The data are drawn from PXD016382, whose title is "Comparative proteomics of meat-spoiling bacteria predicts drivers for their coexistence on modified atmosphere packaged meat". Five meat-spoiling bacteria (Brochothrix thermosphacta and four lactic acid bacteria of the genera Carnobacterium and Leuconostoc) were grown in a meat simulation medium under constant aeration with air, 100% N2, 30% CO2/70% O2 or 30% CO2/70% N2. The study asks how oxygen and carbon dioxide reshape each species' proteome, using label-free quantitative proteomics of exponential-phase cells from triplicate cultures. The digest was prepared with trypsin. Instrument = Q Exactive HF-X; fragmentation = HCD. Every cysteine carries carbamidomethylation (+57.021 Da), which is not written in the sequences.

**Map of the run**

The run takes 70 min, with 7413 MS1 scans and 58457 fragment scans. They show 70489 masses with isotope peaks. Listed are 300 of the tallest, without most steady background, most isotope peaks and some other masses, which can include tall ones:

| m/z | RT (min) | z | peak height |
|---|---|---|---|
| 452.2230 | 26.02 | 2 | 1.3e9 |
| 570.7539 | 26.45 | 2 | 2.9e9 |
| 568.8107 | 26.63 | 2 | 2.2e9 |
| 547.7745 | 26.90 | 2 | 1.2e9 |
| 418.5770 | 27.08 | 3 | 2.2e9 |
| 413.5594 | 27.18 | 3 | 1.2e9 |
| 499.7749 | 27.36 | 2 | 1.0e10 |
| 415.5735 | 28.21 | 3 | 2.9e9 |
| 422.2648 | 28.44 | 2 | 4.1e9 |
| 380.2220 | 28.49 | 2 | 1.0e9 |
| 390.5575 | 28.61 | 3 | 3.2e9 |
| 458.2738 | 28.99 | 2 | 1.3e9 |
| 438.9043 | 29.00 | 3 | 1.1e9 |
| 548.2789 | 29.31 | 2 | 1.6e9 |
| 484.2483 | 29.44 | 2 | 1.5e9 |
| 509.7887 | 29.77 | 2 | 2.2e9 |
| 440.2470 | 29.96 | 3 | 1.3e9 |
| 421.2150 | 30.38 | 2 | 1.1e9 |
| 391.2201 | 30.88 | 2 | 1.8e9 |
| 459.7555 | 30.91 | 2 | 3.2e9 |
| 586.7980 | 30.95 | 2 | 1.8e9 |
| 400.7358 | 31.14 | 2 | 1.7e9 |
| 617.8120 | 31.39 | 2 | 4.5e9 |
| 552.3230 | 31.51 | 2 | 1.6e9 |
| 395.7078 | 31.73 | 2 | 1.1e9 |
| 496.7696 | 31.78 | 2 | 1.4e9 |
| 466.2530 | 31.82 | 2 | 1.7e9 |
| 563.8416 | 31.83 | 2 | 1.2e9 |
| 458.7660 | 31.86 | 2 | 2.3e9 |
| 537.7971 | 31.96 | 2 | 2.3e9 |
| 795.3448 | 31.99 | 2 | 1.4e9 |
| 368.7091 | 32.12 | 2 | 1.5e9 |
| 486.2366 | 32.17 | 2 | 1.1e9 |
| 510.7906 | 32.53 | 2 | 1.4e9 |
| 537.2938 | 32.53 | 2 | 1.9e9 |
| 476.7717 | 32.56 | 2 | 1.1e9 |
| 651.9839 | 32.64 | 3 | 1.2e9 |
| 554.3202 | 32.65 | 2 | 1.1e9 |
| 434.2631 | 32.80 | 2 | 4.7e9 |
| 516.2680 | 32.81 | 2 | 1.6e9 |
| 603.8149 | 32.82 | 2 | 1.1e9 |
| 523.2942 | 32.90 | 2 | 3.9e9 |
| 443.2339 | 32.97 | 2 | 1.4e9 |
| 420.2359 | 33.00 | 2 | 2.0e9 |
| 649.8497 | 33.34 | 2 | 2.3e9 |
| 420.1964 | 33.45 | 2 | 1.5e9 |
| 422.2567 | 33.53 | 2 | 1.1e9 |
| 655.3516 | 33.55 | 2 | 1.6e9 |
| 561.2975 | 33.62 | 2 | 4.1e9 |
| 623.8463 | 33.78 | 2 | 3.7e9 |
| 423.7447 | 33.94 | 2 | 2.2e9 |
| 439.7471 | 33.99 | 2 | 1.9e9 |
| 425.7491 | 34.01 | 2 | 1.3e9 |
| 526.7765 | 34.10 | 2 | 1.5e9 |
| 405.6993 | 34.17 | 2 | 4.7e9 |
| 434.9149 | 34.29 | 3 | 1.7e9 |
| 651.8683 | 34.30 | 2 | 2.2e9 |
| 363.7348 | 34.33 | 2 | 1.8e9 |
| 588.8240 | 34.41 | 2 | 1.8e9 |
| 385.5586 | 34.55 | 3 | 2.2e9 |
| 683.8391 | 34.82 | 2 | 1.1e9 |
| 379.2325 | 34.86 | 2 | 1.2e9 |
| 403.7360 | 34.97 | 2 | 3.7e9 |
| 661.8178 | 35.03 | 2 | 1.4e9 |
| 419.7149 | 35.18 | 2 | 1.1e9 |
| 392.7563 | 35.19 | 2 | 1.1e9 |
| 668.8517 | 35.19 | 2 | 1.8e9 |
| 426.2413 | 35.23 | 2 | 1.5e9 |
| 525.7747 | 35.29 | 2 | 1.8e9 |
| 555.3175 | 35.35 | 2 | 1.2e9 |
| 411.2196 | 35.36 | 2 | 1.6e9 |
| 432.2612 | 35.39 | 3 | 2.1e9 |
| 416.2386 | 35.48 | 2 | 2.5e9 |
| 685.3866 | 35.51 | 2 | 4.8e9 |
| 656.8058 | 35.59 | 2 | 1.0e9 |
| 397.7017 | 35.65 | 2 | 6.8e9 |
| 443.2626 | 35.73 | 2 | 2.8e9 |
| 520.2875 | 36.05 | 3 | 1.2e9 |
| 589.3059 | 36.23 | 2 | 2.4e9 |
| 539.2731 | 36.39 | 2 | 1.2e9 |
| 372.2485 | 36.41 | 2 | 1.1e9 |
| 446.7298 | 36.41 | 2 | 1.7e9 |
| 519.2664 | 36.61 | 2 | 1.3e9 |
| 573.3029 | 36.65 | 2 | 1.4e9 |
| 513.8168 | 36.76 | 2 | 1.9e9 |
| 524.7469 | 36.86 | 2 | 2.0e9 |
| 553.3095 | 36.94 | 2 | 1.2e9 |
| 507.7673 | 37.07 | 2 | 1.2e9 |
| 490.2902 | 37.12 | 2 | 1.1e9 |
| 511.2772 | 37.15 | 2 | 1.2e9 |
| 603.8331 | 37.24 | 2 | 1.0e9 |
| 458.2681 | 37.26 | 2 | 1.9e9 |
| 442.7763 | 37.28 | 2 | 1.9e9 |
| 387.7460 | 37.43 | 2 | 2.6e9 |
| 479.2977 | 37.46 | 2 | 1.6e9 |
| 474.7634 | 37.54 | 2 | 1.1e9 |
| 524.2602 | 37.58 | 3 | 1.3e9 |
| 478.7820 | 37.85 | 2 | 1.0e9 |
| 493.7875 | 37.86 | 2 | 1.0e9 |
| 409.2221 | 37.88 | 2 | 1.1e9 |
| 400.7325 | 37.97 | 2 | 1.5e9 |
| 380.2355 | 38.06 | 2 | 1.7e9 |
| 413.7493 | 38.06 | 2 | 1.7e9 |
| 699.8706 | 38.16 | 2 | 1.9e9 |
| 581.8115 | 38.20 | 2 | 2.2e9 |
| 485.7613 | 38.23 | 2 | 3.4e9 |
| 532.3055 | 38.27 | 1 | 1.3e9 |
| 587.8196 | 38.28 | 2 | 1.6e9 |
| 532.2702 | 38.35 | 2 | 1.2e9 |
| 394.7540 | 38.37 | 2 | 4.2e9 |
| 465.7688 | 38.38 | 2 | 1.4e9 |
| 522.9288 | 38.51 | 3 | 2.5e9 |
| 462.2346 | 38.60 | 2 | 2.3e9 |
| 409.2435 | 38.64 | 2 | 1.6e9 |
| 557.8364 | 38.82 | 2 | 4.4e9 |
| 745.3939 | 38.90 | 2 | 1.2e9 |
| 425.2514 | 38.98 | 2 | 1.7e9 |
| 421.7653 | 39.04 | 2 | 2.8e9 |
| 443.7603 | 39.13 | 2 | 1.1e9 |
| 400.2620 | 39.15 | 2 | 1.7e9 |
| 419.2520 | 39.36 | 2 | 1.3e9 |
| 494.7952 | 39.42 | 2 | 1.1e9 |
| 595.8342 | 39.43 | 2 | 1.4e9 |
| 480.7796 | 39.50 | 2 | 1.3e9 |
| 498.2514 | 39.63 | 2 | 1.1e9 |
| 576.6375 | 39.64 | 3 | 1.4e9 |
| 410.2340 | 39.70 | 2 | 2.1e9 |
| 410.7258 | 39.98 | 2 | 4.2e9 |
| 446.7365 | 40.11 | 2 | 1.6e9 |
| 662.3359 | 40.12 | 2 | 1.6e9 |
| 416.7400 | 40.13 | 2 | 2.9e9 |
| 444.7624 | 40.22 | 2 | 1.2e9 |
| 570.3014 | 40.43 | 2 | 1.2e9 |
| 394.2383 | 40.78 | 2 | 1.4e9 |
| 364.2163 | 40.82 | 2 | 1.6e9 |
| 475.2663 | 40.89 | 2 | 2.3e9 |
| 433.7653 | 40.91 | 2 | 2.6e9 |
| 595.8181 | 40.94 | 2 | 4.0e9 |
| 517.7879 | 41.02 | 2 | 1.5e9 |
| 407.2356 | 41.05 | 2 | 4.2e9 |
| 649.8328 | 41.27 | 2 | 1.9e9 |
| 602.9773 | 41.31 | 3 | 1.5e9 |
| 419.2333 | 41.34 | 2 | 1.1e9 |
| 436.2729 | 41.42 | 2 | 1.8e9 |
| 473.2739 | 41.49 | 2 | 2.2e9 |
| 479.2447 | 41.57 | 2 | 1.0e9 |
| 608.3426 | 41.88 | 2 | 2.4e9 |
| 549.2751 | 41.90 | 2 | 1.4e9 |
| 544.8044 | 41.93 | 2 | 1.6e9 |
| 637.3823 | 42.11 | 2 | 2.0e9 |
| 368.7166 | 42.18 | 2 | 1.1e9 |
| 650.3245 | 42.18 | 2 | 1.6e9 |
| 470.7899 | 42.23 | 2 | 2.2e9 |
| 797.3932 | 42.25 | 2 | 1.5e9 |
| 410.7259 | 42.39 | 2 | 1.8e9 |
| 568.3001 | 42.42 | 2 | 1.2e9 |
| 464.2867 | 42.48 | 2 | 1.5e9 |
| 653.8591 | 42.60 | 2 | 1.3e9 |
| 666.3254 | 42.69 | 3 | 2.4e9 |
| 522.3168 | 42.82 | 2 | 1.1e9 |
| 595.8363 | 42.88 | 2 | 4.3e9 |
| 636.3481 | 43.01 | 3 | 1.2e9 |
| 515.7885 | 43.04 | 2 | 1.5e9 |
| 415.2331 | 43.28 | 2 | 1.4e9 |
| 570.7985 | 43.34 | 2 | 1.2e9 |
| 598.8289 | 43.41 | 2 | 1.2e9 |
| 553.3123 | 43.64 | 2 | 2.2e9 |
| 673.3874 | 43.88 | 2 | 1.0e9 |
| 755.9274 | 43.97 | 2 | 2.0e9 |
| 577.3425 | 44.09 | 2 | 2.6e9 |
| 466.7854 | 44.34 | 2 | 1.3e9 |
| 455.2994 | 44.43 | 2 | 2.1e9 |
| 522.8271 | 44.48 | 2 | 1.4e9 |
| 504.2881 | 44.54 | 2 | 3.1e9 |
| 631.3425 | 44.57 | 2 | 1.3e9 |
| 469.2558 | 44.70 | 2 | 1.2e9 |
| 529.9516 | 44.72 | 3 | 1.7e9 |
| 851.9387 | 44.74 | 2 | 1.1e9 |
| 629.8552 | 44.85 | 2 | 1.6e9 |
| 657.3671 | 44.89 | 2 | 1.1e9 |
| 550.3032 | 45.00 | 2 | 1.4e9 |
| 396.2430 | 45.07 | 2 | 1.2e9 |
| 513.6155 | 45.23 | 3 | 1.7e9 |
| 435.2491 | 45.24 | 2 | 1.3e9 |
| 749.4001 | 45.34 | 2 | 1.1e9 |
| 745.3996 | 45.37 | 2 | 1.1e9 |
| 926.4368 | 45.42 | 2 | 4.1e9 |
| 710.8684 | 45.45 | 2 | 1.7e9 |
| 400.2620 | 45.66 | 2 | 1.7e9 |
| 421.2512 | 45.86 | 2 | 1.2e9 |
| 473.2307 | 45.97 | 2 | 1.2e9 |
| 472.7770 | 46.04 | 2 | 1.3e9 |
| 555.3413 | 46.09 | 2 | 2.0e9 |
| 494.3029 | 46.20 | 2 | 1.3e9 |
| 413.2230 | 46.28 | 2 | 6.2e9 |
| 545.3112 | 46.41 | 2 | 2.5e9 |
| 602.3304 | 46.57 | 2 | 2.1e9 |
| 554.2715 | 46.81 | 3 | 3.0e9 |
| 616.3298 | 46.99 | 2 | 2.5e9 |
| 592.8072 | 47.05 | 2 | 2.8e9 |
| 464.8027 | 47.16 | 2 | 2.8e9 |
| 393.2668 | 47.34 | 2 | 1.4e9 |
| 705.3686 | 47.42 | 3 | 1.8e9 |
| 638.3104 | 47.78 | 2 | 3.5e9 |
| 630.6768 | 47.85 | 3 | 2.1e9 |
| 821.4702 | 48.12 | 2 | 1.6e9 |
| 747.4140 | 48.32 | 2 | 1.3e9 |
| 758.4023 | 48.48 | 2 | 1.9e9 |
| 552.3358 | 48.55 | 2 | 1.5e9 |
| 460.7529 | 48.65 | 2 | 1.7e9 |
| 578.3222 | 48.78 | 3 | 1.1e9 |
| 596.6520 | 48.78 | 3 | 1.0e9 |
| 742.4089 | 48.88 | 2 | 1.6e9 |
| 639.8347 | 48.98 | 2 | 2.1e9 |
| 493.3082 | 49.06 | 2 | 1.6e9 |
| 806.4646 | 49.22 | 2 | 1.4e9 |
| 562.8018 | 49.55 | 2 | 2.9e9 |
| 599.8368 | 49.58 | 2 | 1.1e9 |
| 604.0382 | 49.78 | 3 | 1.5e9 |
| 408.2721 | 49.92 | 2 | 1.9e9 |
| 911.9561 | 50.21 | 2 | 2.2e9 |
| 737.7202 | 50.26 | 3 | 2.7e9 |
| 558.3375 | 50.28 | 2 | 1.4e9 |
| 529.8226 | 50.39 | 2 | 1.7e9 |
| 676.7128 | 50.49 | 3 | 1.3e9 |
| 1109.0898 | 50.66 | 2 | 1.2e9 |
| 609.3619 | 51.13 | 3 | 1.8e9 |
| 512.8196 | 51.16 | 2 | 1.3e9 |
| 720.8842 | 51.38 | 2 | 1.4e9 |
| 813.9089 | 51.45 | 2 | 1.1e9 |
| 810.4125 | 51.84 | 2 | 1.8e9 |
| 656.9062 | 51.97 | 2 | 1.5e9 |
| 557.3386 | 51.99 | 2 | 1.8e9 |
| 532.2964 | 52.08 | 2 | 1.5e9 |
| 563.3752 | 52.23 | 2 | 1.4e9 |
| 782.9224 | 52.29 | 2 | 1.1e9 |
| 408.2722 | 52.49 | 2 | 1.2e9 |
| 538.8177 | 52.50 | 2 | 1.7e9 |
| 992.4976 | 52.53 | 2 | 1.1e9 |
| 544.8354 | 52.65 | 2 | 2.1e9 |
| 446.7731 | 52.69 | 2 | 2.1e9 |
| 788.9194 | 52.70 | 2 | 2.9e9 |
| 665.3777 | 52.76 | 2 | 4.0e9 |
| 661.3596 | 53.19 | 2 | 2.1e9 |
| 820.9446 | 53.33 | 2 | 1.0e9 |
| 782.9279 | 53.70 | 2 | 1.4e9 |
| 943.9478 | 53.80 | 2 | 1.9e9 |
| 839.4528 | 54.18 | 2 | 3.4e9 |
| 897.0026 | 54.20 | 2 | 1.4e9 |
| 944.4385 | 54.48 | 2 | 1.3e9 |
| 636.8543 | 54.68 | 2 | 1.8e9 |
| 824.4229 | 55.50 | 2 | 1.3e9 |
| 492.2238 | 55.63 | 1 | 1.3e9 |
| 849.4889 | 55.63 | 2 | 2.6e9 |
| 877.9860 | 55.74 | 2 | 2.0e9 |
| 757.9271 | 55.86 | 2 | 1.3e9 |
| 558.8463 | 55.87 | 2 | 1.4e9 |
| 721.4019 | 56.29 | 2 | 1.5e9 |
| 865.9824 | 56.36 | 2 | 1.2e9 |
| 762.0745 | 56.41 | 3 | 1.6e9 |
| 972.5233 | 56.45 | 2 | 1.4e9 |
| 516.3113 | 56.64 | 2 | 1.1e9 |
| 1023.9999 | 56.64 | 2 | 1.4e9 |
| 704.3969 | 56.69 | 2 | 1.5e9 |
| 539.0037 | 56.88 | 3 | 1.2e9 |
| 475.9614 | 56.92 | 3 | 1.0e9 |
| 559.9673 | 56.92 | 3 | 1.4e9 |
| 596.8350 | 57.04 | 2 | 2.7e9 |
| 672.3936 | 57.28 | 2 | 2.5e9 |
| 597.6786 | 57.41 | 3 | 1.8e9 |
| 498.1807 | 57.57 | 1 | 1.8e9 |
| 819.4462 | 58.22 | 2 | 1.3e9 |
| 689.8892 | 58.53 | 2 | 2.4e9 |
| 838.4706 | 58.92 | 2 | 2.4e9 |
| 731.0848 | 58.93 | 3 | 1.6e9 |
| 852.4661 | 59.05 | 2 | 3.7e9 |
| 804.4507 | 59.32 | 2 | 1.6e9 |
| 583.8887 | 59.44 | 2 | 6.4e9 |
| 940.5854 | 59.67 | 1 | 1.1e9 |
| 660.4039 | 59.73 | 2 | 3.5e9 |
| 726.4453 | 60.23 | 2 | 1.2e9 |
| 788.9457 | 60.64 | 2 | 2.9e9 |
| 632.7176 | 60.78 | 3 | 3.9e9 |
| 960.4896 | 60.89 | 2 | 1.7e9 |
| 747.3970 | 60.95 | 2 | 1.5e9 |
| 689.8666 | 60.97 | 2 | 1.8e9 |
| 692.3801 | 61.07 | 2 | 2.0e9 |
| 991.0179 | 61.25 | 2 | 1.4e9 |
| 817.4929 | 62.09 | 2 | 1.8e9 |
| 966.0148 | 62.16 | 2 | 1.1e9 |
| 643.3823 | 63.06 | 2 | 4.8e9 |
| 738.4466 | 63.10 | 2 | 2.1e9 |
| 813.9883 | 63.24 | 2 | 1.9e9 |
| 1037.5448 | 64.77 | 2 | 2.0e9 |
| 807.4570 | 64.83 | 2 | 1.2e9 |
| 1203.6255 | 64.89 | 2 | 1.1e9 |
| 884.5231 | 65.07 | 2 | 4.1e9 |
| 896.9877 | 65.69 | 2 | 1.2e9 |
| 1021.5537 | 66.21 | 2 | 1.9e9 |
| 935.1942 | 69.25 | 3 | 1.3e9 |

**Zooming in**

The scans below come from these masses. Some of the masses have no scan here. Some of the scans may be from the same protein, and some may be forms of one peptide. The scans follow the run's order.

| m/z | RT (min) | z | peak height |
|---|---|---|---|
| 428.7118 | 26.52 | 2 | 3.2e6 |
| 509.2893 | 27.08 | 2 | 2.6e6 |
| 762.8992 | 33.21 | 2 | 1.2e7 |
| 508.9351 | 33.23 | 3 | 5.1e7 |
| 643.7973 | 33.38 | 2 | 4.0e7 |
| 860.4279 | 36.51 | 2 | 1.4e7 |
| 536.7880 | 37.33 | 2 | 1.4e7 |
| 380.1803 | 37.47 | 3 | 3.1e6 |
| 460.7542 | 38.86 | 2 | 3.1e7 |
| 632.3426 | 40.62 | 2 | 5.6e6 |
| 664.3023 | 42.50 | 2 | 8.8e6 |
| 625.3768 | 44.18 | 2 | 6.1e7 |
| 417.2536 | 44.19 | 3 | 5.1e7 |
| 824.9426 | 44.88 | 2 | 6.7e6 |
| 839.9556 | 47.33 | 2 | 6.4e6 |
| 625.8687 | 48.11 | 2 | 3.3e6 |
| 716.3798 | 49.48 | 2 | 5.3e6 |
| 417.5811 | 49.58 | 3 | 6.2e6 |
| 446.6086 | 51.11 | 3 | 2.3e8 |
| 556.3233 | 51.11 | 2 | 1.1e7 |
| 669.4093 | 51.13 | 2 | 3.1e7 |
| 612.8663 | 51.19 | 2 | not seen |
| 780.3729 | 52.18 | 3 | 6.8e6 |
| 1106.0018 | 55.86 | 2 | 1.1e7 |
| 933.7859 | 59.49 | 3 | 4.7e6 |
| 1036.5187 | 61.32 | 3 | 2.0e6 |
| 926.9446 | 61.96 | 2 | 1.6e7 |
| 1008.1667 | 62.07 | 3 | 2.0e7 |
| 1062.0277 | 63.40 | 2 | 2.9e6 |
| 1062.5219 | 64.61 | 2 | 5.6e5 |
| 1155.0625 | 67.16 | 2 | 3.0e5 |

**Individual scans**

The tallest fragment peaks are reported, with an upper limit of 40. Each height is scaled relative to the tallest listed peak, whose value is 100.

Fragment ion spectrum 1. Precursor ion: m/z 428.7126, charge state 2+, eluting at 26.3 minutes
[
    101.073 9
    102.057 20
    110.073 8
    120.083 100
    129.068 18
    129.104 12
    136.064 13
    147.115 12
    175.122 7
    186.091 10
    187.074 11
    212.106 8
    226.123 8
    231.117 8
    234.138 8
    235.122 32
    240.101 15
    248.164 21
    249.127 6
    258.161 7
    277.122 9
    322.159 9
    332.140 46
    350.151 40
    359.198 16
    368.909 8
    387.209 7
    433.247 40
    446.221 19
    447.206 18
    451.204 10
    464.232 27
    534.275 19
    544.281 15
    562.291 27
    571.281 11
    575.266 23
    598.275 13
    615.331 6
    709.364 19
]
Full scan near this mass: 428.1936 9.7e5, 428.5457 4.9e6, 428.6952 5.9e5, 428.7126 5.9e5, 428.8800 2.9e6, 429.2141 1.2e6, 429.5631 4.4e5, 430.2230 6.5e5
Best match: GEVPDPDK (probable)
Source protein: Methyltransferase (CNY62_01220, A0A291KD83)
Marked peaks:
359.198 → y3
147.115 → y1
187.074 → b2
571.281 → y5

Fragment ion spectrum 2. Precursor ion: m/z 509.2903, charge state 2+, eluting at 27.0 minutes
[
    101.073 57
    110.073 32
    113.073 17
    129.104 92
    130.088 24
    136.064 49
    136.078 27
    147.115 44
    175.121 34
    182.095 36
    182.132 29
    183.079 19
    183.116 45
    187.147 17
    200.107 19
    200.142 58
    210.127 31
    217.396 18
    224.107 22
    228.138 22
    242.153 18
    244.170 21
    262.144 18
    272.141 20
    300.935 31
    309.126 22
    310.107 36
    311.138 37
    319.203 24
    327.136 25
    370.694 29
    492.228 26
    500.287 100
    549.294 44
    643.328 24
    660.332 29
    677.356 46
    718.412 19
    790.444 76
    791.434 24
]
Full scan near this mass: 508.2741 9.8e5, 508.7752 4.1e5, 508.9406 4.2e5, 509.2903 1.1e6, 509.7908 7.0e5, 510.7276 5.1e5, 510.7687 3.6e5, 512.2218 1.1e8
Best match: QVIQTEATK (secure)
Source protein: Large ribosomal subunit protein bL32 (rpmF, A0A2X0QYN1)
Marked peaks:
500.287 → parent-H2O²⁺
129.104 → y1-H2O
790.444 → y7
200.142 → a2
101.073 → a1
677.356 → y6
549.294 → y5
147.115 → y1
210.127 → b2-H2O
660.332 → y6-NH3
130.088 → y1-NH3
319.203 → y3
228.138 → b2
242.153 → int IQ

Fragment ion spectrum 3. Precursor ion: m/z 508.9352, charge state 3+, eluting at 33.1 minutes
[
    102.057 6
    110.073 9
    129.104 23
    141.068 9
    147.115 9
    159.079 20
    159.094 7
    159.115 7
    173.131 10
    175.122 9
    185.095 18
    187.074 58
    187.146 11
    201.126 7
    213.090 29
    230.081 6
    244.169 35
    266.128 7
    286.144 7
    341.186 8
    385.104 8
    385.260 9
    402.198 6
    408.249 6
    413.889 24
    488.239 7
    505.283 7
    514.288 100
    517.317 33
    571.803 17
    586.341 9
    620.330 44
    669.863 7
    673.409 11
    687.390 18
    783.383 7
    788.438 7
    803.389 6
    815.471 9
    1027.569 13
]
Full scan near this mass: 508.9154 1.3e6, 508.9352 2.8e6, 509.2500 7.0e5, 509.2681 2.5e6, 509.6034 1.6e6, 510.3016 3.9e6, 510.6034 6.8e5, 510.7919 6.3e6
Best match: GEVPDPDKTSNPIR (secure)
Source protein: Methyltransferase (CNY62_01220, A0A291KD83)
Marked peaks:
514.288 → y9²⁺
187.074 → b2
620.330 → y11²⁺
213.090 → int PD
413.889 → y11³⁺
159.079 → a2
185.095 → int PD-CO
687.390 → y6
571.803 → y10²⁺
1027.569 → y9
586.341 → y5
385.260 → y3
175.122 → y1
341.186 → int PDK
669.863 → y12²⁺
286.144 → b3
505.283 → y9-H2O²⁺
408.249 → y7²⁺
102.057 → imm(E)

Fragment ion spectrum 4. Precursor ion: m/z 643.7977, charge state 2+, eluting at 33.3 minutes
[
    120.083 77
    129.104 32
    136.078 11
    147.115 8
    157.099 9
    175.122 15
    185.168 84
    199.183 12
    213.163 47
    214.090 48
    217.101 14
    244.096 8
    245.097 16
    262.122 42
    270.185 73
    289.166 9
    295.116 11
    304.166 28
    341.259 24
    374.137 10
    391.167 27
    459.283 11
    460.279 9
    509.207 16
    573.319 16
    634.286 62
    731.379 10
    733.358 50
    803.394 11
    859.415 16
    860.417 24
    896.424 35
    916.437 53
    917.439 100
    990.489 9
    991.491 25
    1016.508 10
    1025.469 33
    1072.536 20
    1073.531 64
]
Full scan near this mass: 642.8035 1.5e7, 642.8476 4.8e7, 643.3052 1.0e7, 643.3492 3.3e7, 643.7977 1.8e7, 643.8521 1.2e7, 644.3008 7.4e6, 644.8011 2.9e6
Best match: FNEYVSQDER (secure)
Source protein: Methyltransferase (CNY62_01220, A0A291KD83)
Marked peaks:
120.083 → imm(F)
634.286 → y5
733.358 → y6
262.122 → b2
896.424 → y7
1025.469 → y8
304.166 → y2
391.167 → b3
245.097 → b2-NH3
175.122 → y1
136.078 → imm(Y)
374.137 → b3-NH3

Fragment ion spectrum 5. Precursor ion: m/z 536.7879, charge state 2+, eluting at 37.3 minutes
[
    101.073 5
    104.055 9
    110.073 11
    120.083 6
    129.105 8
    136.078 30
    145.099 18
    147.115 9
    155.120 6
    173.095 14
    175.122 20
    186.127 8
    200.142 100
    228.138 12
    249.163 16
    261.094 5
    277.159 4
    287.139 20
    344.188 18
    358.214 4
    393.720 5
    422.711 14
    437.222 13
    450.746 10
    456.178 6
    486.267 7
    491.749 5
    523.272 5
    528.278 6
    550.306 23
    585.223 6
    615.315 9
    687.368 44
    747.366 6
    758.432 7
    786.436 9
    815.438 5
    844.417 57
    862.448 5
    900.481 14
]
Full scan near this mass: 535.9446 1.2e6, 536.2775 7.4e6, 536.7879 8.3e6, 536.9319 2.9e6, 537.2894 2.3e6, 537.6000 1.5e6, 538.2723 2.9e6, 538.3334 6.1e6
Best match: TANVHIFDR (secure)
Source protein: Putative lipoprotein (yerH, A0A1D2KNC1)
Marked peaks:
687.368 → y5
550.306 → y4
175.122 → y1
287.139 → b3
145.099 → a2
344.188 → y5²⁺
900.481 → y7
173.095 → b2
437.222 → y3
110.073 → imm(H)
450.746 → y7²⁺
786.436 → y6
486.267 → y8²⁺
120.083 → imm(F)
528.278 → parent-NH3²⁺
393.720 → y6²⁺
523.272 → b5

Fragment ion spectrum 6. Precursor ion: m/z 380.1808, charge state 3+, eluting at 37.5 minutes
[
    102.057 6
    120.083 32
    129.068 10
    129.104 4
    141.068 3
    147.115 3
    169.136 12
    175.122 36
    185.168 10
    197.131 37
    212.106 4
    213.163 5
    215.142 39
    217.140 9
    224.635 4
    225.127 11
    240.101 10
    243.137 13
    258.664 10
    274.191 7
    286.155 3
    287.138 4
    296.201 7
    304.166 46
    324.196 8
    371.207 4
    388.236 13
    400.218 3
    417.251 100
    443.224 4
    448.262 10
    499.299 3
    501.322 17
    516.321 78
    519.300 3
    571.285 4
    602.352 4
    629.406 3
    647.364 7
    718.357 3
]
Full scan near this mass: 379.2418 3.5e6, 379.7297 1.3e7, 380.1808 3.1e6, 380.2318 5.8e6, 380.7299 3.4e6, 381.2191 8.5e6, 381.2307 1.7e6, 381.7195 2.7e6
Best match: FGDTFQMHR (probable)
Source protein: Cof-type HAD-IIB family hydrolase (BTBSAS_170012, A0A1D2KM66)
Marked peaks:
175.122 → y1
120.083 → imm(F)
571.285 → y4
443.224 → y3
718.357 → y5

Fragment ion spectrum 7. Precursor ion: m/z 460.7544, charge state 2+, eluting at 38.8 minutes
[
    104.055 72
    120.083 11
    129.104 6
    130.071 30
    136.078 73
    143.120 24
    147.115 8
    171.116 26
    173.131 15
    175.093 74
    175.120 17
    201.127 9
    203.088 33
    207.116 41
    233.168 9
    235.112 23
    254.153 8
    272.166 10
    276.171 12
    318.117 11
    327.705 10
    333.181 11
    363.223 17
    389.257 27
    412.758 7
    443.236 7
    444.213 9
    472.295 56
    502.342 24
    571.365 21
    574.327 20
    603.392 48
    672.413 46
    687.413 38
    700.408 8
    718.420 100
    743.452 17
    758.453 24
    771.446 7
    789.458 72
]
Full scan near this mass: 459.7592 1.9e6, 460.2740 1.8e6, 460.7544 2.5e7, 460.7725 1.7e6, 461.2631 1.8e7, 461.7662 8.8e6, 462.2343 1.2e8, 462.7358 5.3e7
Best match: MADTLITR (secure)
Source protein: Putative lipoprotein (yerH, A0A1D2KNC1)
Marked peaks:
718.420 → y6
175.093 → a2
789.458 → y7
104.055 → imm(M)
603.392 → y5
203.088 → b2
389.257 → y3
502.342 → y4
175.120 → y1
276.171 → y2
318.117 → b3
700.408 → y6-H2O
771.446 → y7-H2O

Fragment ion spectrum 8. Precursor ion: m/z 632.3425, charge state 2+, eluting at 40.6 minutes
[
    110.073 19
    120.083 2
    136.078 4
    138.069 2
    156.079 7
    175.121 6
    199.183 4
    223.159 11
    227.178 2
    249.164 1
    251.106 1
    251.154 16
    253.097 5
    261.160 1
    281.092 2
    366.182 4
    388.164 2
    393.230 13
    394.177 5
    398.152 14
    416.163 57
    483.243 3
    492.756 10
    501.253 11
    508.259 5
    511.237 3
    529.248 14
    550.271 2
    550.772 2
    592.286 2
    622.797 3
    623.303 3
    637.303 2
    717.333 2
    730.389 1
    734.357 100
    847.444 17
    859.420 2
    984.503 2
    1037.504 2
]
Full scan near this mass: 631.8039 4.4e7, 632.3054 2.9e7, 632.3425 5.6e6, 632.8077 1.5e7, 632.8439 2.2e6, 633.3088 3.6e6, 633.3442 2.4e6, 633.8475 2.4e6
Best match: no reliable match

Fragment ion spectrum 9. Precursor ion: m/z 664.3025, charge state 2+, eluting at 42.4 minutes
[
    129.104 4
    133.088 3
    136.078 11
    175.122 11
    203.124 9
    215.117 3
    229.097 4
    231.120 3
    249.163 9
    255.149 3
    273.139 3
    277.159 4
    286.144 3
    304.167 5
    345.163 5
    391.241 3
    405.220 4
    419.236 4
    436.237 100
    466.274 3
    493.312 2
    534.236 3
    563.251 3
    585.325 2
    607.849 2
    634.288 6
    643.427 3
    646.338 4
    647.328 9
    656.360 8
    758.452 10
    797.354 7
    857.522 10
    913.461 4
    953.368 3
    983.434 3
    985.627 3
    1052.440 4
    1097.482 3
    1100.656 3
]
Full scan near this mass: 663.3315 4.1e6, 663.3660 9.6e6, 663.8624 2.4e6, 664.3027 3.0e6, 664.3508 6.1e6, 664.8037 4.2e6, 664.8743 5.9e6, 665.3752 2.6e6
Best match: MVNWYASGDER (secure)
Source protein: Bacteriocin immunity protein (BTBSAS_260014, A0A2X0S7H9)
Marked peaks:
175.122 → y1
136.078 → imm(Y)
203.124 → a2
797.354 → y7
634.288 → y6
345.163 → b3
304.167 → y2
231.120 → b2
1097.482 → y9
563.251 → y5
983.434 → y8

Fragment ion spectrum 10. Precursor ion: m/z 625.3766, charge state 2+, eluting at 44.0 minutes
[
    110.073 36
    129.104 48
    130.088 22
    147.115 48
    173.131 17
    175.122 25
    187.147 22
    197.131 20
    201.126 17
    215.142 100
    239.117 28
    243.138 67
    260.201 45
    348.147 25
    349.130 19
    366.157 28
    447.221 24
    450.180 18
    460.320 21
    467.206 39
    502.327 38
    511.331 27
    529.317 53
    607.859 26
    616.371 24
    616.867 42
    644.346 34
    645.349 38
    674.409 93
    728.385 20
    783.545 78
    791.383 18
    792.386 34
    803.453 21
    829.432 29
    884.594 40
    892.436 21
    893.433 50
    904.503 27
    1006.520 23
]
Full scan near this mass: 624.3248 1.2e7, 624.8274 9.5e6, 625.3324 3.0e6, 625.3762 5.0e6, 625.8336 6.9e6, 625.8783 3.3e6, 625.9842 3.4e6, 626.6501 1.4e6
Best match: NNHTPLITVLK (secure)
Source protein: Bacteriocin immunity protein (BTBSAS_260014, A0A2X0S7H9)
Marked peaks:
783.545 → y7
129.104 → y1-H2O
147.115 → y1
260.201 → y2
616.867 → parent-NH3²⁺
884.594 → y8
467.206 → b4
502.327 → y9-H2O²⁺
110.073 → imm(H)
366.157 → b3
511.331 → y9²⁺
348.147 → b3-H2O
616.371 → parent-H2O²⁺
130.088 → y1-NH3
460.320 → y4
349.130 → b3-NH3
450.180 → b4-NH3

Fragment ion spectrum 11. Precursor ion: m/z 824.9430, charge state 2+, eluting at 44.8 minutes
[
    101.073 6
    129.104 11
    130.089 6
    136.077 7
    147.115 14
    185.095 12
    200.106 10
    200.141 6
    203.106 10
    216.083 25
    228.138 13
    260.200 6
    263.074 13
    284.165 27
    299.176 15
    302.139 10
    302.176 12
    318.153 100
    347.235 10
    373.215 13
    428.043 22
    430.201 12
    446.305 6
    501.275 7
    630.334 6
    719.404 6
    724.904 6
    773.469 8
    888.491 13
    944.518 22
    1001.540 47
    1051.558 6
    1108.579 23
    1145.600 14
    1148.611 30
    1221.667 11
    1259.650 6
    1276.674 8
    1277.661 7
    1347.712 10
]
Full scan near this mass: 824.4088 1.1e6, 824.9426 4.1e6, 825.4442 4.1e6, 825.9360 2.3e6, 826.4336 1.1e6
Best match: TTVAQFGPQSGEVSIK (secure)
Source protein: Cof-type HAD-IIB family hydrolase (BTBSAS_170012, A0A1D2KM66)
Marked peaks:
1001.540 → y10
1148.611 → y11
284.165 → b3-H2O
944.518 → y9
299.176 → int VAQ
147.115 → y1
373.215 → b4
302.176 → b3
185.095 → b2-H2O
129.104 → y1-H2O
347.235 → y3
203.106 → b2
200.106 → int AQ
1347.712 → y13
1276.674 → y12
501.275 → b5
719.404 → y7
1259.650 → y12-NH3
260.200 → y2
101.073 → imm(Q)
130.089 → y1-NH3
630.334 → b6-H2O
446.305 → y4

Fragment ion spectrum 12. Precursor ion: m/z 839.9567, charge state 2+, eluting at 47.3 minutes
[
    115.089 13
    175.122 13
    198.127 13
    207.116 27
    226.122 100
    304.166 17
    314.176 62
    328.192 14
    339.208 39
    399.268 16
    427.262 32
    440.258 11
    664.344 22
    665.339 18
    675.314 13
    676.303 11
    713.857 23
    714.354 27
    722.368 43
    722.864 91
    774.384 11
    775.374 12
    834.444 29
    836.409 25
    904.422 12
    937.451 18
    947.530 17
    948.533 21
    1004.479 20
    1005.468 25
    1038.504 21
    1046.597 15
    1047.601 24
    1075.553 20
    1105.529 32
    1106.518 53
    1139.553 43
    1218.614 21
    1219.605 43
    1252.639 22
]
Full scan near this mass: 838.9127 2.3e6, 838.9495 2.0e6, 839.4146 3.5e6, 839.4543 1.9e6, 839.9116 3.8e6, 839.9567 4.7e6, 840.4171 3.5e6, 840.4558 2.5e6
Best match: VDVIITTTGDGM(ox)TLAR (probable)
Source protein: Methyltransferase (CNY62_01220, A0A291KD83)
Marked peaks:
314.176 → b3
1219.605 → b12
1139.553 → y11
427.262 → b4
836.409 → y8
1252.639 → y12
1038.504 → y10
1075.553 → y11-CH4SO
937.451 → y9
399.268 → a4
328.192 → int DVI
175.122 → y1
Probable co-eluting peptide: SFPQLTTEVQENER (2+), giving y2 304.166, y5 675.314, y6 774.384, y8 1004.479, y9 1105.529, y10 1218.614

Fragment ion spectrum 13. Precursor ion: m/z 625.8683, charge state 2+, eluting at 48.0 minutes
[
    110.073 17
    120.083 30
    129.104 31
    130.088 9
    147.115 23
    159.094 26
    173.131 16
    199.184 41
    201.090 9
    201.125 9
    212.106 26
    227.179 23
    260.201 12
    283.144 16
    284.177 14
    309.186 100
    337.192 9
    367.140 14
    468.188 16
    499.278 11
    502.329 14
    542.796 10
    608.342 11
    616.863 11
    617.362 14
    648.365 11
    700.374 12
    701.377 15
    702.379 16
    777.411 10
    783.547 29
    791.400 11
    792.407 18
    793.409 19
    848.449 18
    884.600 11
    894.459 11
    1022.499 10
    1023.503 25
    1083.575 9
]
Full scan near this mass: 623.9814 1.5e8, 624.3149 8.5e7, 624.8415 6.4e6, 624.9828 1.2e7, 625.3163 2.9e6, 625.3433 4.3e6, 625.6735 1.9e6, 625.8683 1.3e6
Relative to scan 10, this peptide measures about 0.98 Da heavier. The peaks in common include scan 10's y1, y2, y7 and y8. Moved by the same mass: that scan's b3 to 367.140, b4 to 468.188.
Best match: N(deam)NHTPLITVLK (uncertain); else NN(deam)HTPLITVLK (uncertain)
Positional isomers that this scan does not fully resolve.
Source protein: Bacteriocin immunity protein (BTBSAS_260014, A0A2X0S7H9)
Marked peaks for the first candidate:
129.104 → y1-H2O
783.547 → y7
147.115 → y1
110.073 → imm(H)
468.188 → b4
617.362 → parent-NH3²⁺
502.329 → y9-H2O²⁺
367.140 → b3
260.201 → y2
884.600 → y8
616.863 → parent-H2O²⁺
791.400 → b7
130.088 → y1-NH3

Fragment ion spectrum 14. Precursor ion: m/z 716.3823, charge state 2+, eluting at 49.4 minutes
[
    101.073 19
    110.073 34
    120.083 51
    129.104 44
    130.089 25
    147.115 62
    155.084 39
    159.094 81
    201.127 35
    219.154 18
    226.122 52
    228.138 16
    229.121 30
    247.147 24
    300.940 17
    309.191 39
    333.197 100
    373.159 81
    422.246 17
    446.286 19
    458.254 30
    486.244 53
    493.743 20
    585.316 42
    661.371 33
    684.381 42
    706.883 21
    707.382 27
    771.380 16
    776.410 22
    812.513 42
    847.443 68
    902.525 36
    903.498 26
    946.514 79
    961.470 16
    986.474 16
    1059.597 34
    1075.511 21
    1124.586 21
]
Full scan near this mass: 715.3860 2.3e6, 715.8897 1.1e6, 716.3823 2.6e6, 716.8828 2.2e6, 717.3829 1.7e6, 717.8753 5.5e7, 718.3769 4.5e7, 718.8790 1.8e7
Best match: PGAM(ox)IVADNTLWK (secure)
Source protein: Methyltransferase (CNY62_01220, A0A291KD83)
Marked peaks:
333.197 → y2
373.159 → b4
159.094 → imm(W)
946.514 → y8
847.443 → y7
147.115 → y1
486.244 → b5
226.122 → b3
129.104 → y1-H2O
684.381 → parent-CH4SO²⁺
585.316 → b6
155.084 → b2
1059.597 → y9
661.371 → y5
707.382 → b8-CH4SO
130.089 → y1-NH3
776.410 → y6
446.286 → y3
422.246 → b5-CH4SO
771.380 → b8
986.474 → b10

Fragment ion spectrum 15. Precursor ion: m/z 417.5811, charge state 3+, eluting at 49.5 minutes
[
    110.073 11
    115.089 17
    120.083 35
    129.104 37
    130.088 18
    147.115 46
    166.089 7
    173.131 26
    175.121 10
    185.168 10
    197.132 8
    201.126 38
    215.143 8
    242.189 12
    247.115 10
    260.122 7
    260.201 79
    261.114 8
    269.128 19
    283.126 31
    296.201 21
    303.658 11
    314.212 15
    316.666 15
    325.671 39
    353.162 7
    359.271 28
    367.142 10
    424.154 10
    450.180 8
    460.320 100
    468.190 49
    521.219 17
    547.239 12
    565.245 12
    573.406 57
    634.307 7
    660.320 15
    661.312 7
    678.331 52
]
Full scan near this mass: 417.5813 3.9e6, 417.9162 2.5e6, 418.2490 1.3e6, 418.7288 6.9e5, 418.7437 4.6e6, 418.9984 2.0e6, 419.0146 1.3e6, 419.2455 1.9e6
Against scan 10, the neutral mass is about 0.98 Da heavier. Recurring here: scan 10's y1, y2 and y4. Shifted by that mass: that scan's b3 to 367.142, b4 to 468.190.
Best match: N(deam)NHTPLITVLK (favoured); else NN(deam)HTPLITVLK (outside chance)
Positional isomers that this scan does not fully resolve.
Source protein: Bacteriocin immunity protein (BTBSAS_260014, A0A2X0S7H9)
Marked peaks for the first candidate:
460.320 → y4
260.201 → y2
573.406 → y5
678.331 → b6
468.190 → b4
147.115 → y1
201.126 → int TV
129.104 → y1-H2O
283.126 → b5²⁺
359.271 → y3
173.131 → int TV-CO
296.201 → int ITV-H2O
130.088 → y1-NH3
660.320 → b6-H2O
314.212 → int ITV
547.239 → b5-H2O
565.245 → b5
242.189 → y2-H2O
110.073 → imm(H)
367.142 → b3
215.143 → int IT
197.132 → int IT-H2O
450.180 → b4-H2O
353.162 → int NHT

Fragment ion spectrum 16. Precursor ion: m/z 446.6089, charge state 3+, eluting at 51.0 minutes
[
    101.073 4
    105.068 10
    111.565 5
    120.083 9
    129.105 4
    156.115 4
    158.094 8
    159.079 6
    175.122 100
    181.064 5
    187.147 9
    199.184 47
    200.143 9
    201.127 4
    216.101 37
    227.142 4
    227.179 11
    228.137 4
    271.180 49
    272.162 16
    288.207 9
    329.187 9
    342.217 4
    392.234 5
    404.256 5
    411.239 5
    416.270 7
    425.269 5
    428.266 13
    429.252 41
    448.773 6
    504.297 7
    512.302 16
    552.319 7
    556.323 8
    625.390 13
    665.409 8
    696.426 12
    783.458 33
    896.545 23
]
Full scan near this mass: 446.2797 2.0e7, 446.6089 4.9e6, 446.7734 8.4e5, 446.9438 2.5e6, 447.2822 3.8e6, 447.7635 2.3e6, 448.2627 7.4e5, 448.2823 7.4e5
Best match: LLSQLSALSHIR (secure)
Source protein: Bacteriocin immunity protein (BTBSAS_260014, A0A2X0S7H9)
Marked peaks:
175.122 → y1
271.180 → y2-NH3
199.184 → a2
216.101 → int SQ
783.458 → y7
896.545 → y8
512.302 → y4
272.162 → int LSA
625.390 → y5
696.426 → y6
227.179 → b2
329.187 → int LSQ
288.207 → y2
556.323 → y10²⁺
158.094 → y1-NH3
504.297 → y9-NH3²⁺
448.773 → y8²⁺
159.079 → int SA
425.269 → y3
392.234 → y7²⁺
101.073 → imm(Q)
201.127 → int LS

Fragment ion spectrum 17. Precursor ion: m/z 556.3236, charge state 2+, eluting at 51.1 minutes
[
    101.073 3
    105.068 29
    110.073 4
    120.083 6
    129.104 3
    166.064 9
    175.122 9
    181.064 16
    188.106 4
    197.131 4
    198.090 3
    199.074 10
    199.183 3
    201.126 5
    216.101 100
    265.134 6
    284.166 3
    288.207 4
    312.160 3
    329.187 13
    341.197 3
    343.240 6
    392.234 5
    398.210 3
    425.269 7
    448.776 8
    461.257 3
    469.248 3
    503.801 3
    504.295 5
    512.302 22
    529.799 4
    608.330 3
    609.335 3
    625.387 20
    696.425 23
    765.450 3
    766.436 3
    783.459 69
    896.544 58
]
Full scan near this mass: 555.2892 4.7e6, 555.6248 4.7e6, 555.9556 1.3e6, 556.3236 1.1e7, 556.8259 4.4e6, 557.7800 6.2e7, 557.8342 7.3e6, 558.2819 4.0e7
Compared with scan 16, this peptide measures about 226.17 Da lighter. The two peak together, so the shorter may have broken off the longer in the ion source. Recurring here: scan 16's y3, y4, y5, y6, y7, y7²⁺, y8 and y8²⁺.
Best match: SQLSALSHIR (secure)
Source protein: Bacteriocin immunity protein (BTBSAS_260014, A0A2X0S7H9)
Marked peaks:
216.101 → b2
783.459 → y7
896.544 → y8
696.425 → y6
512.302 → y4
625.387 → y5
329.187 → b3
199.074 → b2-NH3
175.122 → y1
448.776 → y8²⁺
425.269 → y3
201.126 → int LS
504.295 → y9-NH3²⁺
392.234 → y7²⁺
288.207 → y2
110.073 → imm(H)
188.106 → a2
198.090 → b2-H2O
503.801 → y9-H2O²⁺
312.160 → b3-NH3
101.073 → imm(Q)
469.248 → b5-H2O
766.436 → y7-NH3
765.450 → y7-H2O
398.210 → b4-H2O

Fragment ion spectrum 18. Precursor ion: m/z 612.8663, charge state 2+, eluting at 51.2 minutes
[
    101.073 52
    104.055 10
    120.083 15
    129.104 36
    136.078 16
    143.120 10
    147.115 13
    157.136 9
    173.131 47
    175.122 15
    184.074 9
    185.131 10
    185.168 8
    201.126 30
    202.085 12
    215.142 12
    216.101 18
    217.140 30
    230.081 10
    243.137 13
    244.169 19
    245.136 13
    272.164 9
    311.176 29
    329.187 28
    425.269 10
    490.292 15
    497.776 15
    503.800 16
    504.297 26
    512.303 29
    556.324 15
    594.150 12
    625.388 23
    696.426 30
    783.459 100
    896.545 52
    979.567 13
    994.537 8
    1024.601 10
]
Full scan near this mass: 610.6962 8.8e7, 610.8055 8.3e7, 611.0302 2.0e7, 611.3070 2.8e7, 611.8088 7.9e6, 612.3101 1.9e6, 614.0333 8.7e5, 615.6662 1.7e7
Relative to scan 17, the neutral mass is about 113.09 Da heavier. The peaks in common include that scan's y1, y3, y4, y5, y6, y7 and y8. Shifted by that mass: scan 17's b2 to 329.187 (b3 here).
Best match: LSQLSALSHIR (secure)
Source protein: Bacteriocin immunity protein (BTBSAS_260014, A0A2X0S7H9)
Marked peaks:
783.459 → y7
101.073 → imm(Q)
896.545 → y8
173.131 → a2
696.426 → y6
201.126 → b2
512.303 → y4
311.176 → b3-H2O
329.187 → b3
504.297 → y9-NH3²⁺
625.388 → y5
216.101 → int SQ
503.800 → y9-H2O²⁺
175.122 → y1
556.324 → y10²⁺
185.131 → int AL
425.269 → y3
1024.601 → y9
157.136 → int AL-CO
272.164 → int LSA

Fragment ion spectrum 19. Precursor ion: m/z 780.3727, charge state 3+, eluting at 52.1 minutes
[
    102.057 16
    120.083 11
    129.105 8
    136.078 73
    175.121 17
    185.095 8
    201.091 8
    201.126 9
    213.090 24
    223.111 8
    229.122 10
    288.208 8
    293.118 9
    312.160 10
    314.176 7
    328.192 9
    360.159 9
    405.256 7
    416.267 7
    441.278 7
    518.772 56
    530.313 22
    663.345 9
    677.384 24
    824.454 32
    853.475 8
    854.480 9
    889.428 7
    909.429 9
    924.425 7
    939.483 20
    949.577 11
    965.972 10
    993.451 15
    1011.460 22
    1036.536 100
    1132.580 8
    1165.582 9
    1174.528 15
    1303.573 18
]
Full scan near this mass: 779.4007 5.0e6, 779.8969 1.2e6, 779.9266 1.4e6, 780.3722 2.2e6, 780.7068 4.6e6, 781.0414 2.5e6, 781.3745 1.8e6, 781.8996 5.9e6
Best match: KYIEETCSYEPDFFNQIR (secure)
Source protein: Methyltransferase (CNY62_01220, A0A291KD83)
Marked peaks:
1036.536 → y8
136.078 → imm(Y)
518.772 → y8²⁺
824.454 → y6
213.090 → int PD
677.384 → y5
530.313 → y4
1011.460 → b8
939.483 → y7
1303.573 → b10
175.121 → y1
102.057 → imm(E)
1174.528 → b9
993.451 → b8-H2O
120.083 → imm(F)
293.118 → int YE
1165.582 → y9
663.345 → b5
360.159 → int PDF
288.208 → y2
185.095 → int PD-CO
924.425 → b7
416.267 → y3
405.256 → b3

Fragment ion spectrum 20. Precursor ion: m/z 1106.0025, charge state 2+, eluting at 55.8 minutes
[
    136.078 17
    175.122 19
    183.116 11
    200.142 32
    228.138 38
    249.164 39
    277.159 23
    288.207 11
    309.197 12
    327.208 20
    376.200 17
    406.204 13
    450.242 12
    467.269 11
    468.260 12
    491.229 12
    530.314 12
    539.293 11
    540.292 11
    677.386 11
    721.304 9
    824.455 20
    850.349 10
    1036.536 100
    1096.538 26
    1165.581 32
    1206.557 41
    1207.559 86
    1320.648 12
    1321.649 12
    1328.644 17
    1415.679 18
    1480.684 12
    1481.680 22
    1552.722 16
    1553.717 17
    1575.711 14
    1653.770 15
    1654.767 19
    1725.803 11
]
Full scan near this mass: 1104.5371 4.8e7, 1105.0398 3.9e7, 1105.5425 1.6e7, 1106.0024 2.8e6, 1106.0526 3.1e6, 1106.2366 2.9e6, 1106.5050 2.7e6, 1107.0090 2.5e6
Relative to scan 19, this peptide measures about 128.11 Da lighter. The peaks in common include scan 19's y1, y2, y4, y5, y6, y8 and y9.
Best match: YIEETCSYEPDFFNQIR (secure)
Source protein: Methyltransferase (CNY62_01220, A0A291KD83)
Marked peaks:
1036.536 → y8
249.164 → a2
1165.581 → y9
277.159 → b2
824.455 → y6
175.122 → y1
1415.679 → y11
1328.644 → y10
136.078 → imm(Y)
1575.711 → y12
406.204 → b3
530.314 → y4
677.386 → y5
288.207 → y2

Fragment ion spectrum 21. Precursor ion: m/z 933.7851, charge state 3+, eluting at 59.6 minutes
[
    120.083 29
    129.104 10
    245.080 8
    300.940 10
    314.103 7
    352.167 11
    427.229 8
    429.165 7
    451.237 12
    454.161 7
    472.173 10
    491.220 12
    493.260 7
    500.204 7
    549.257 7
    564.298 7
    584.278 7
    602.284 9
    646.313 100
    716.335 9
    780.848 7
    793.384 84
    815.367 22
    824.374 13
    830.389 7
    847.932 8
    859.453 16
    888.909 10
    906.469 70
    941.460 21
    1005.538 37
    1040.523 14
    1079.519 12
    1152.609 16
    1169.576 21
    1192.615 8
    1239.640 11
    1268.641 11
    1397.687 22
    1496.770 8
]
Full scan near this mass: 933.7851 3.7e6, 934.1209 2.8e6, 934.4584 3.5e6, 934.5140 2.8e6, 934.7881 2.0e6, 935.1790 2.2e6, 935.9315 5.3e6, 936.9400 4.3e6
Best match: QGSSELGKWDDLDESFVLFPSDEAK (probable)
Source protein: Putative lipoprotein (yerH, A0A1D2KNC1)
Marked peaks:
646.313 → y6
793.384 → y7
906.469 → y8
1005.538 → y9
120.083 → imm(F)
815.367 → b15-H2O²⁺
1169.576 → b21²⁺
1152.609 → y10
824.374 → b15²⁺
1239.640 → y11
888.909 → b16-H2O²⁺
472.173 → b5-NH3
129.104 → y1-H2O
602.284 → b6
716.335 → b13²⁺
245.080 → int DE
429.165 → int PSDE
500.204 → int PSDEA
584.278 → b6-H2O
780.848 → b14²⁺
549.257 → y5
Probable co-eluting peptide: GNPTVEVEVFTEAGGFGR (2+), giving y5 493.260, y6 564.298, y9 941.460, y10 1040.523, y12 1268.641, y13 1397.687

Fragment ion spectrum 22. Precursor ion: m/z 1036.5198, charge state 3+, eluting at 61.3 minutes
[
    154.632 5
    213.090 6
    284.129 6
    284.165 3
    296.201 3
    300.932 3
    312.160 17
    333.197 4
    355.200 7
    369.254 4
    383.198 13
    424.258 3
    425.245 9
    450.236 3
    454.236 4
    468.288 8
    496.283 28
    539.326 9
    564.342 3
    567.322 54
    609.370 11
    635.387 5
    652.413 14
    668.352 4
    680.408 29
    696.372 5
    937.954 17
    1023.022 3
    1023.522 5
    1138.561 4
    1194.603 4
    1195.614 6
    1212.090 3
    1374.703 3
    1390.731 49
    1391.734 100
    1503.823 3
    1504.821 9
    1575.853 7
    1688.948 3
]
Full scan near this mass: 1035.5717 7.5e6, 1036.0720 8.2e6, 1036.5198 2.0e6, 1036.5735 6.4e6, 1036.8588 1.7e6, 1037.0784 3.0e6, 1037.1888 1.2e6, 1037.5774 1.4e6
Best match: unassigned

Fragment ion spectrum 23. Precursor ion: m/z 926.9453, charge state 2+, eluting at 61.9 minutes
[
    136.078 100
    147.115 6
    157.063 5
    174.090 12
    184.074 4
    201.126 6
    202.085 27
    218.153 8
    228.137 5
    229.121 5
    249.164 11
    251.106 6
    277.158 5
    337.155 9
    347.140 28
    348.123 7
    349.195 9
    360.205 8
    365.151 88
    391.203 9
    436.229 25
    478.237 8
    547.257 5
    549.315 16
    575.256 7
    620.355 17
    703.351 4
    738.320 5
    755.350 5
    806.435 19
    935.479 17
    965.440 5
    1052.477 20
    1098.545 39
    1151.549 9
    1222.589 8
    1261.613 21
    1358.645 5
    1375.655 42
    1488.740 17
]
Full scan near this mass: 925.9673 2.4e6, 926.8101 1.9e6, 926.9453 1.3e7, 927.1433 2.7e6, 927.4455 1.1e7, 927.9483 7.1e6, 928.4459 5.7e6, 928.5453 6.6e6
Best match: NSYINYYEWALSMAK (secure)
Source protein: Methyltransferase (CNY62_01220, A0A291KD83)
Marked peaks:
136.078 → imm(Y)
365.151 → b3
1375.655 → y11
1098.545 → y9
347.140 → b3-H2O
202.085 → b2
436.229 → y4
1261.613 → y10
806.435 → y7
935.479 → y8
620.355 → y6
1488.740 → y12
549.315 → y5
174.090 → a2
249.164 → int YI-CO
337.155 → a3
391.203 → int YIN
349.195 → y3
478.237 → b4
218.153 → y2
348.123 → b3-NH3
575.256 → b5-NH3
147.115 → y1
251.106 → int SY
201.126 → y2-NH3
738.320 → b6-NH3
228.137 → int IN
755.350 → b6
277.158 → int YI
184.074 → b2-H2O

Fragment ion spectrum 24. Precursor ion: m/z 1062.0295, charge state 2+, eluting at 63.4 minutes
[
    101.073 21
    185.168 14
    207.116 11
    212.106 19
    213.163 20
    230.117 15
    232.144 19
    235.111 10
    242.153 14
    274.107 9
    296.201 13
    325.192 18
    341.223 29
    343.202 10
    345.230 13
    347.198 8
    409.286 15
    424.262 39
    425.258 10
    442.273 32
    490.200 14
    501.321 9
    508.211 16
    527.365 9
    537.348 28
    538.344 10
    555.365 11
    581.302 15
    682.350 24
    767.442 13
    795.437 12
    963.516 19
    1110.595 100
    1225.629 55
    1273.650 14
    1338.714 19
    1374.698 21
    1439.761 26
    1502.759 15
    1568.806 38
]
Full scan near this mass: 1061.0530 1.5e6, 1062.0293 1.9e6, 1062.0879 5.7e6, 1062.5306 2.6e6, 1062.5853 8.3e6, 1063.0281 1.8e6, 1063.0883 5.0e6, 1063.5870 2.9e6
Best match: SFSADIQTYFSNFNGVIGR (secure)
Source protein: Putative lipoprotein (yerH, A0A1D2KNC1)
Marked peaks:
1374.698 → y12
101.073 → imm(Q)
963.516 → y9
232.144 → y2
508.211 → b5
1502.759 → y13
1273.650 → y11
490.200 → b5-H2O
345.230 → y3
207.116 → a2
235.111 → b2
501.321 → y5

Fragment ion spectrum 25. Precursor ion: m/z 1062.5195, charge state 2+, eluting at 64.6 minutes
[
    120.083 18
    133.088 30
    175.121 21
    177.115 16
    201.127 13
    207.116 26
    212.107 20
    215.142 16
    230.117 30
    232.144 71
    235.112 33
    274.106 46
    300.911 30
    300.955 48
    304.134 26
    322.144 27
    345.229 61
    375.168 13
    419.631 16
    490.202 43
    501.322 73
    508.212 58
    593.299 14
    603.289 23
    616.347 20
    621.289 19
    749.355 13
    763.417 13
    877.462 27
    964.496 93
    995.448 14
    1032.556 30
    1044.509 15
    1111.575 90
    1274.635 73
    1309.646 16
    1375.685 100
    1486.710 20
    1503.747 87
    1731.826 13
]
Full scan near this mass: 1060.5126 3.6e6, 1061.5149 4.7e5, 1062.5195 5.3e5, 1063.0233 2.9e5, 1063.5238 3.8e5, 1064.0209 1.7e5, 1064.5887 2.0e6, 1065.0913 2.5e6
Relative to scan 24, this peptide measures about 0.98 Da heavier. The peaks in common include scan 24's b2, b5, y2, y3 and y5. Moved by the same mass: that scan's y9 to 964.496, y11 to 1274.635, y12 to 1375.685, y13 to 1503.747.
Best match: SFSADIQTYFSNFN(deam)GVIGR (secure)
Source protein: Putative lipoprotein (yerH, A0A1D2KNC1)
Marked peaks:
1375.685 → y12
964.496 → y9
1111.575 → y10
1503.747 → y13
1274.635 → y11
501.322 → y5
232.144 → y2
345.229 → y3
508.212 → b5
274.106 → int SAD
490.202 → b5-H2O
235.112 → b2
230.117 → int QT
322.144 → b3
877.462 → y8
207.116 → a2
304.134 → b3-H2O
603.289 → b6-H2O
175.121 → y1
1486.710 → y13-NH3
212.107 → int QT-H2O
616.347 → y6
621.289 → b6
120.083 → imm(F)
593.299 → a6
995.448 → b9-H2O
749.355 → b7
375.168 → b4-H2O
763.417 → y7

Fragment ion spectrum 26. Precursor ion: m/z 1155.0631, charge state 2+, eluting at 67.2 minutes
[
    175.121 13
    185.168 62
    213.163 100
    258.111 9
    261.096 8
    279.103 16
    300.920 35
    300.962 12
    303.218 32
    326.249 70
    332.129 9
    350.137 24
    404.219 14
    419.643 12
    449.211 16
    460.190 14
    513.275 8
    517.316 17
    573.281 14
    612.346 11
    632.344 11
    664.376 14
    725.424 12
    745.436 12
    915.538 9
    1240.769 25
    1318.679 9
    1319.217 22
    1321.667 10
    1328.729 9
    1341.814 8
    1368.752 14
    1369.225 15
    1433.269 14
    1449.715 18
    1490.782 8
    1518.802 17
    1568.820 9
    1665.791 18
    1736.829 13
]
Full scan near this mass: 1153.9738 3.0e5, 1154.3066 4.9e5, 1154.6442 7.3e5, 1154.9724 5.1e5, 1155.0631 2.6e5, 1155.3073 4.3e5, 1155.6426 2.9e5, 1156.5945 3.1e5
Best match: AMEQLASEGATFDFFFIDAAK (probable)
Source protein: Methyltransferase (CNY62_01220, A0A291KD83)
Marked peaks:
1449.715 → y13
1665.791 → y15
404.219 → y4
573.281 → b5
664.376 → y6
460.190 → b4
1736.829 → y16
1321.667 → y11
332.129 → b3
Probable co-eluting peptide: VILVGDGAVGSAYAFSLVNQGIGNELGIIDVDKR (3+), giving y1 175.121, b2 213.163, y2 303.218, b3 326.249, y4 517.316, y5 632.344, b8 725.424, y8 915.538, y12 1328.729

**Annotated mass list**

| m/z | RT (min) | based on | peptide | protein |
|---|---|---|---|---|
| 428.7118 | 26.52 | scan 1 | GEVPDPDK | Methyltransferase (A0A291KD83) |
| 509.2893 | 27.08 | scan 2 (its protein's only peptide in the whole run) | QVIQTEATK | rpmF (rests on one peptide) |
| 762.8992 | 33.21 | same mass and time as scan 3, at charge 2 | GEVPDPDKTSNPIR | Methyltransferase (A0A291KD83) |
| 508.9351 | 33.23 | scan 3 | GEVPDPDKTSNPIR | Methyltransferase (A0A291KD83) |
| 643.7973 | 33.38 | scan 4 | FNEYVSQDER | Methyltransferase (A0A291KD83) |
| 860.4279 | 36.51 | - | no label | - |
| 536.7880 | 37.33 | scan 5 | TANVHIFDR | yerH |
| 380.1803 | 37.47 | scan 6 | FGDTFQMHR | Cof-type HAD-IIB family hydrolase (A0A1D2KM66) |
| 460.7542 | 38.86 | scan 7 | MADTLITR | yerH |
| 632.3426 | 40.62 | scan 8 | no label | - |
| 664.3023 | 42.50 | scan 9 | MVNWYASGDER | Bacteriocin immunity protein (A0A2X0S7H9) |
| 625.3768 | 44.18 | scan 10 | NNHTPLITVLK | Bacteriocin immunity protein (A0A2X0S7H9) |
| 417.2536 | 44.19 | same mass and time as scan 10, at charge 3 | NNHTPLITVLK | Bacteriocin immunity protein (A0A2X0S7H9) |
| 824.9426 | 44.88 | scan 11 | TTVAQFGPQSGEVSIK | Cof-type HAD-IIB family hydrolase (A0A1D2KM66) |
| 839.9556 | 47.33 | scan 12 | VDVIITTTGDGM(ox)TLAR | Methyltransferase (A0A291KD83) |
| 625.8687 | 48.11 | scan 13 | N(deam)NHTPLITVLK (site uncertain) | Bacteriocin immunity protein (A0A2X0S7H9) |
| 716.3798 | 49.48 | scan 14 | PGAM(ox)IVADNTLWK | Methyltransferase (A0A291KD83) |
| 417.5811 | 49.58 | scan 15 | N(deam)NHTPLITVLK (site uncertain) | Bacteriocin immunity protein (A0A2X0S7H9) |
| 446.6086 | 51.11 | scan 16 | LLSQLSALSHIR | Bacteriocin immunity protein (A0A2X0S7H9) |
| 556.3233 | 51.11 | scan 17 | SQLSALSHIR | Bacteriocin immunity protein (A0A2X0S7H9) |
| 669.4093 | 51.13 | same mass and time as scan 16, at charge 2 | LLSQLSALSHIR | Bacteriocin immunity protein (A0A2X0S7H9) |
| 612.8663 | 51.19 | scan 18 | LSQLSALSHIR | Bacteriocin immunity protein (A0A2X0S7H9) |
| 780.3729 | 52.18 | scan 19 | KYIEETCSYEPDFFNQIR | Methyltransferase (A0A291KD83) |
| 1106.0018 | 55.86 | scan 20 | YIEETCSYEPDFFNQIR | Methyltransferase (A0A291KD83) |
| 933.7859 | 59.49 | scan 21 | QGSSELGKWDDLDESFVLFPSDEAK | yerH |
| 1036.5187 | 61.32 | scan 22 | no label | - |
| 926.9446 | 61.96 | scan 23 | NSYINYYEWALSMAK | Methyltransferase (A0A291KD83) |
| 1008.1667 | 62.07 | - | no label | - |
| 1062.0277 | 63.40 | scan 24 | SFSADIQTYFSNFNGVIGR | yerH |
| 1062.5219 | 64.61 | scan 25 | SFSADIQTYFSNFN(deam)GVIGR | yerH |
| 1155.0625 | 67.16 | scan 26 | AMEQLASEGATFDFFFIDAAK | Methyltransferase (A0A291KD83) |

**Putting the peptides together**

- Scans 1, 3, 4, 12, 14, 19, 20, 23 and 26: 9 peptides of Methyltransferase (CNY62_01220, A0A291KD83). These scans cover residues 12-29, 122-184 and 189-214 of its 216 residues.
- Scans 5, 7, 21, 24 and 25: 4 peptides of Putative lipoprotein (yerH, A0A1D2KNC1). These scans cover residues 210-217, 255-279, 291-309 and 379-387 of its 387 residues.
- Scans 6 and 11: 2 peptides of Cof-type HAD-IIB family hydrolase (BTBSAS_170012, A0A1D2KM66). These scans cover residues 180-204 of its 281 residues.
- Scans 9, 10, 13, 15, 16, 17 and 18: 5 peptides of Bacteriocin immunity protein (BTBSAS_260014, A0A2X0S7H9). These scans cover residues 1-11, 29-39 and 81-92 of its 95 residues.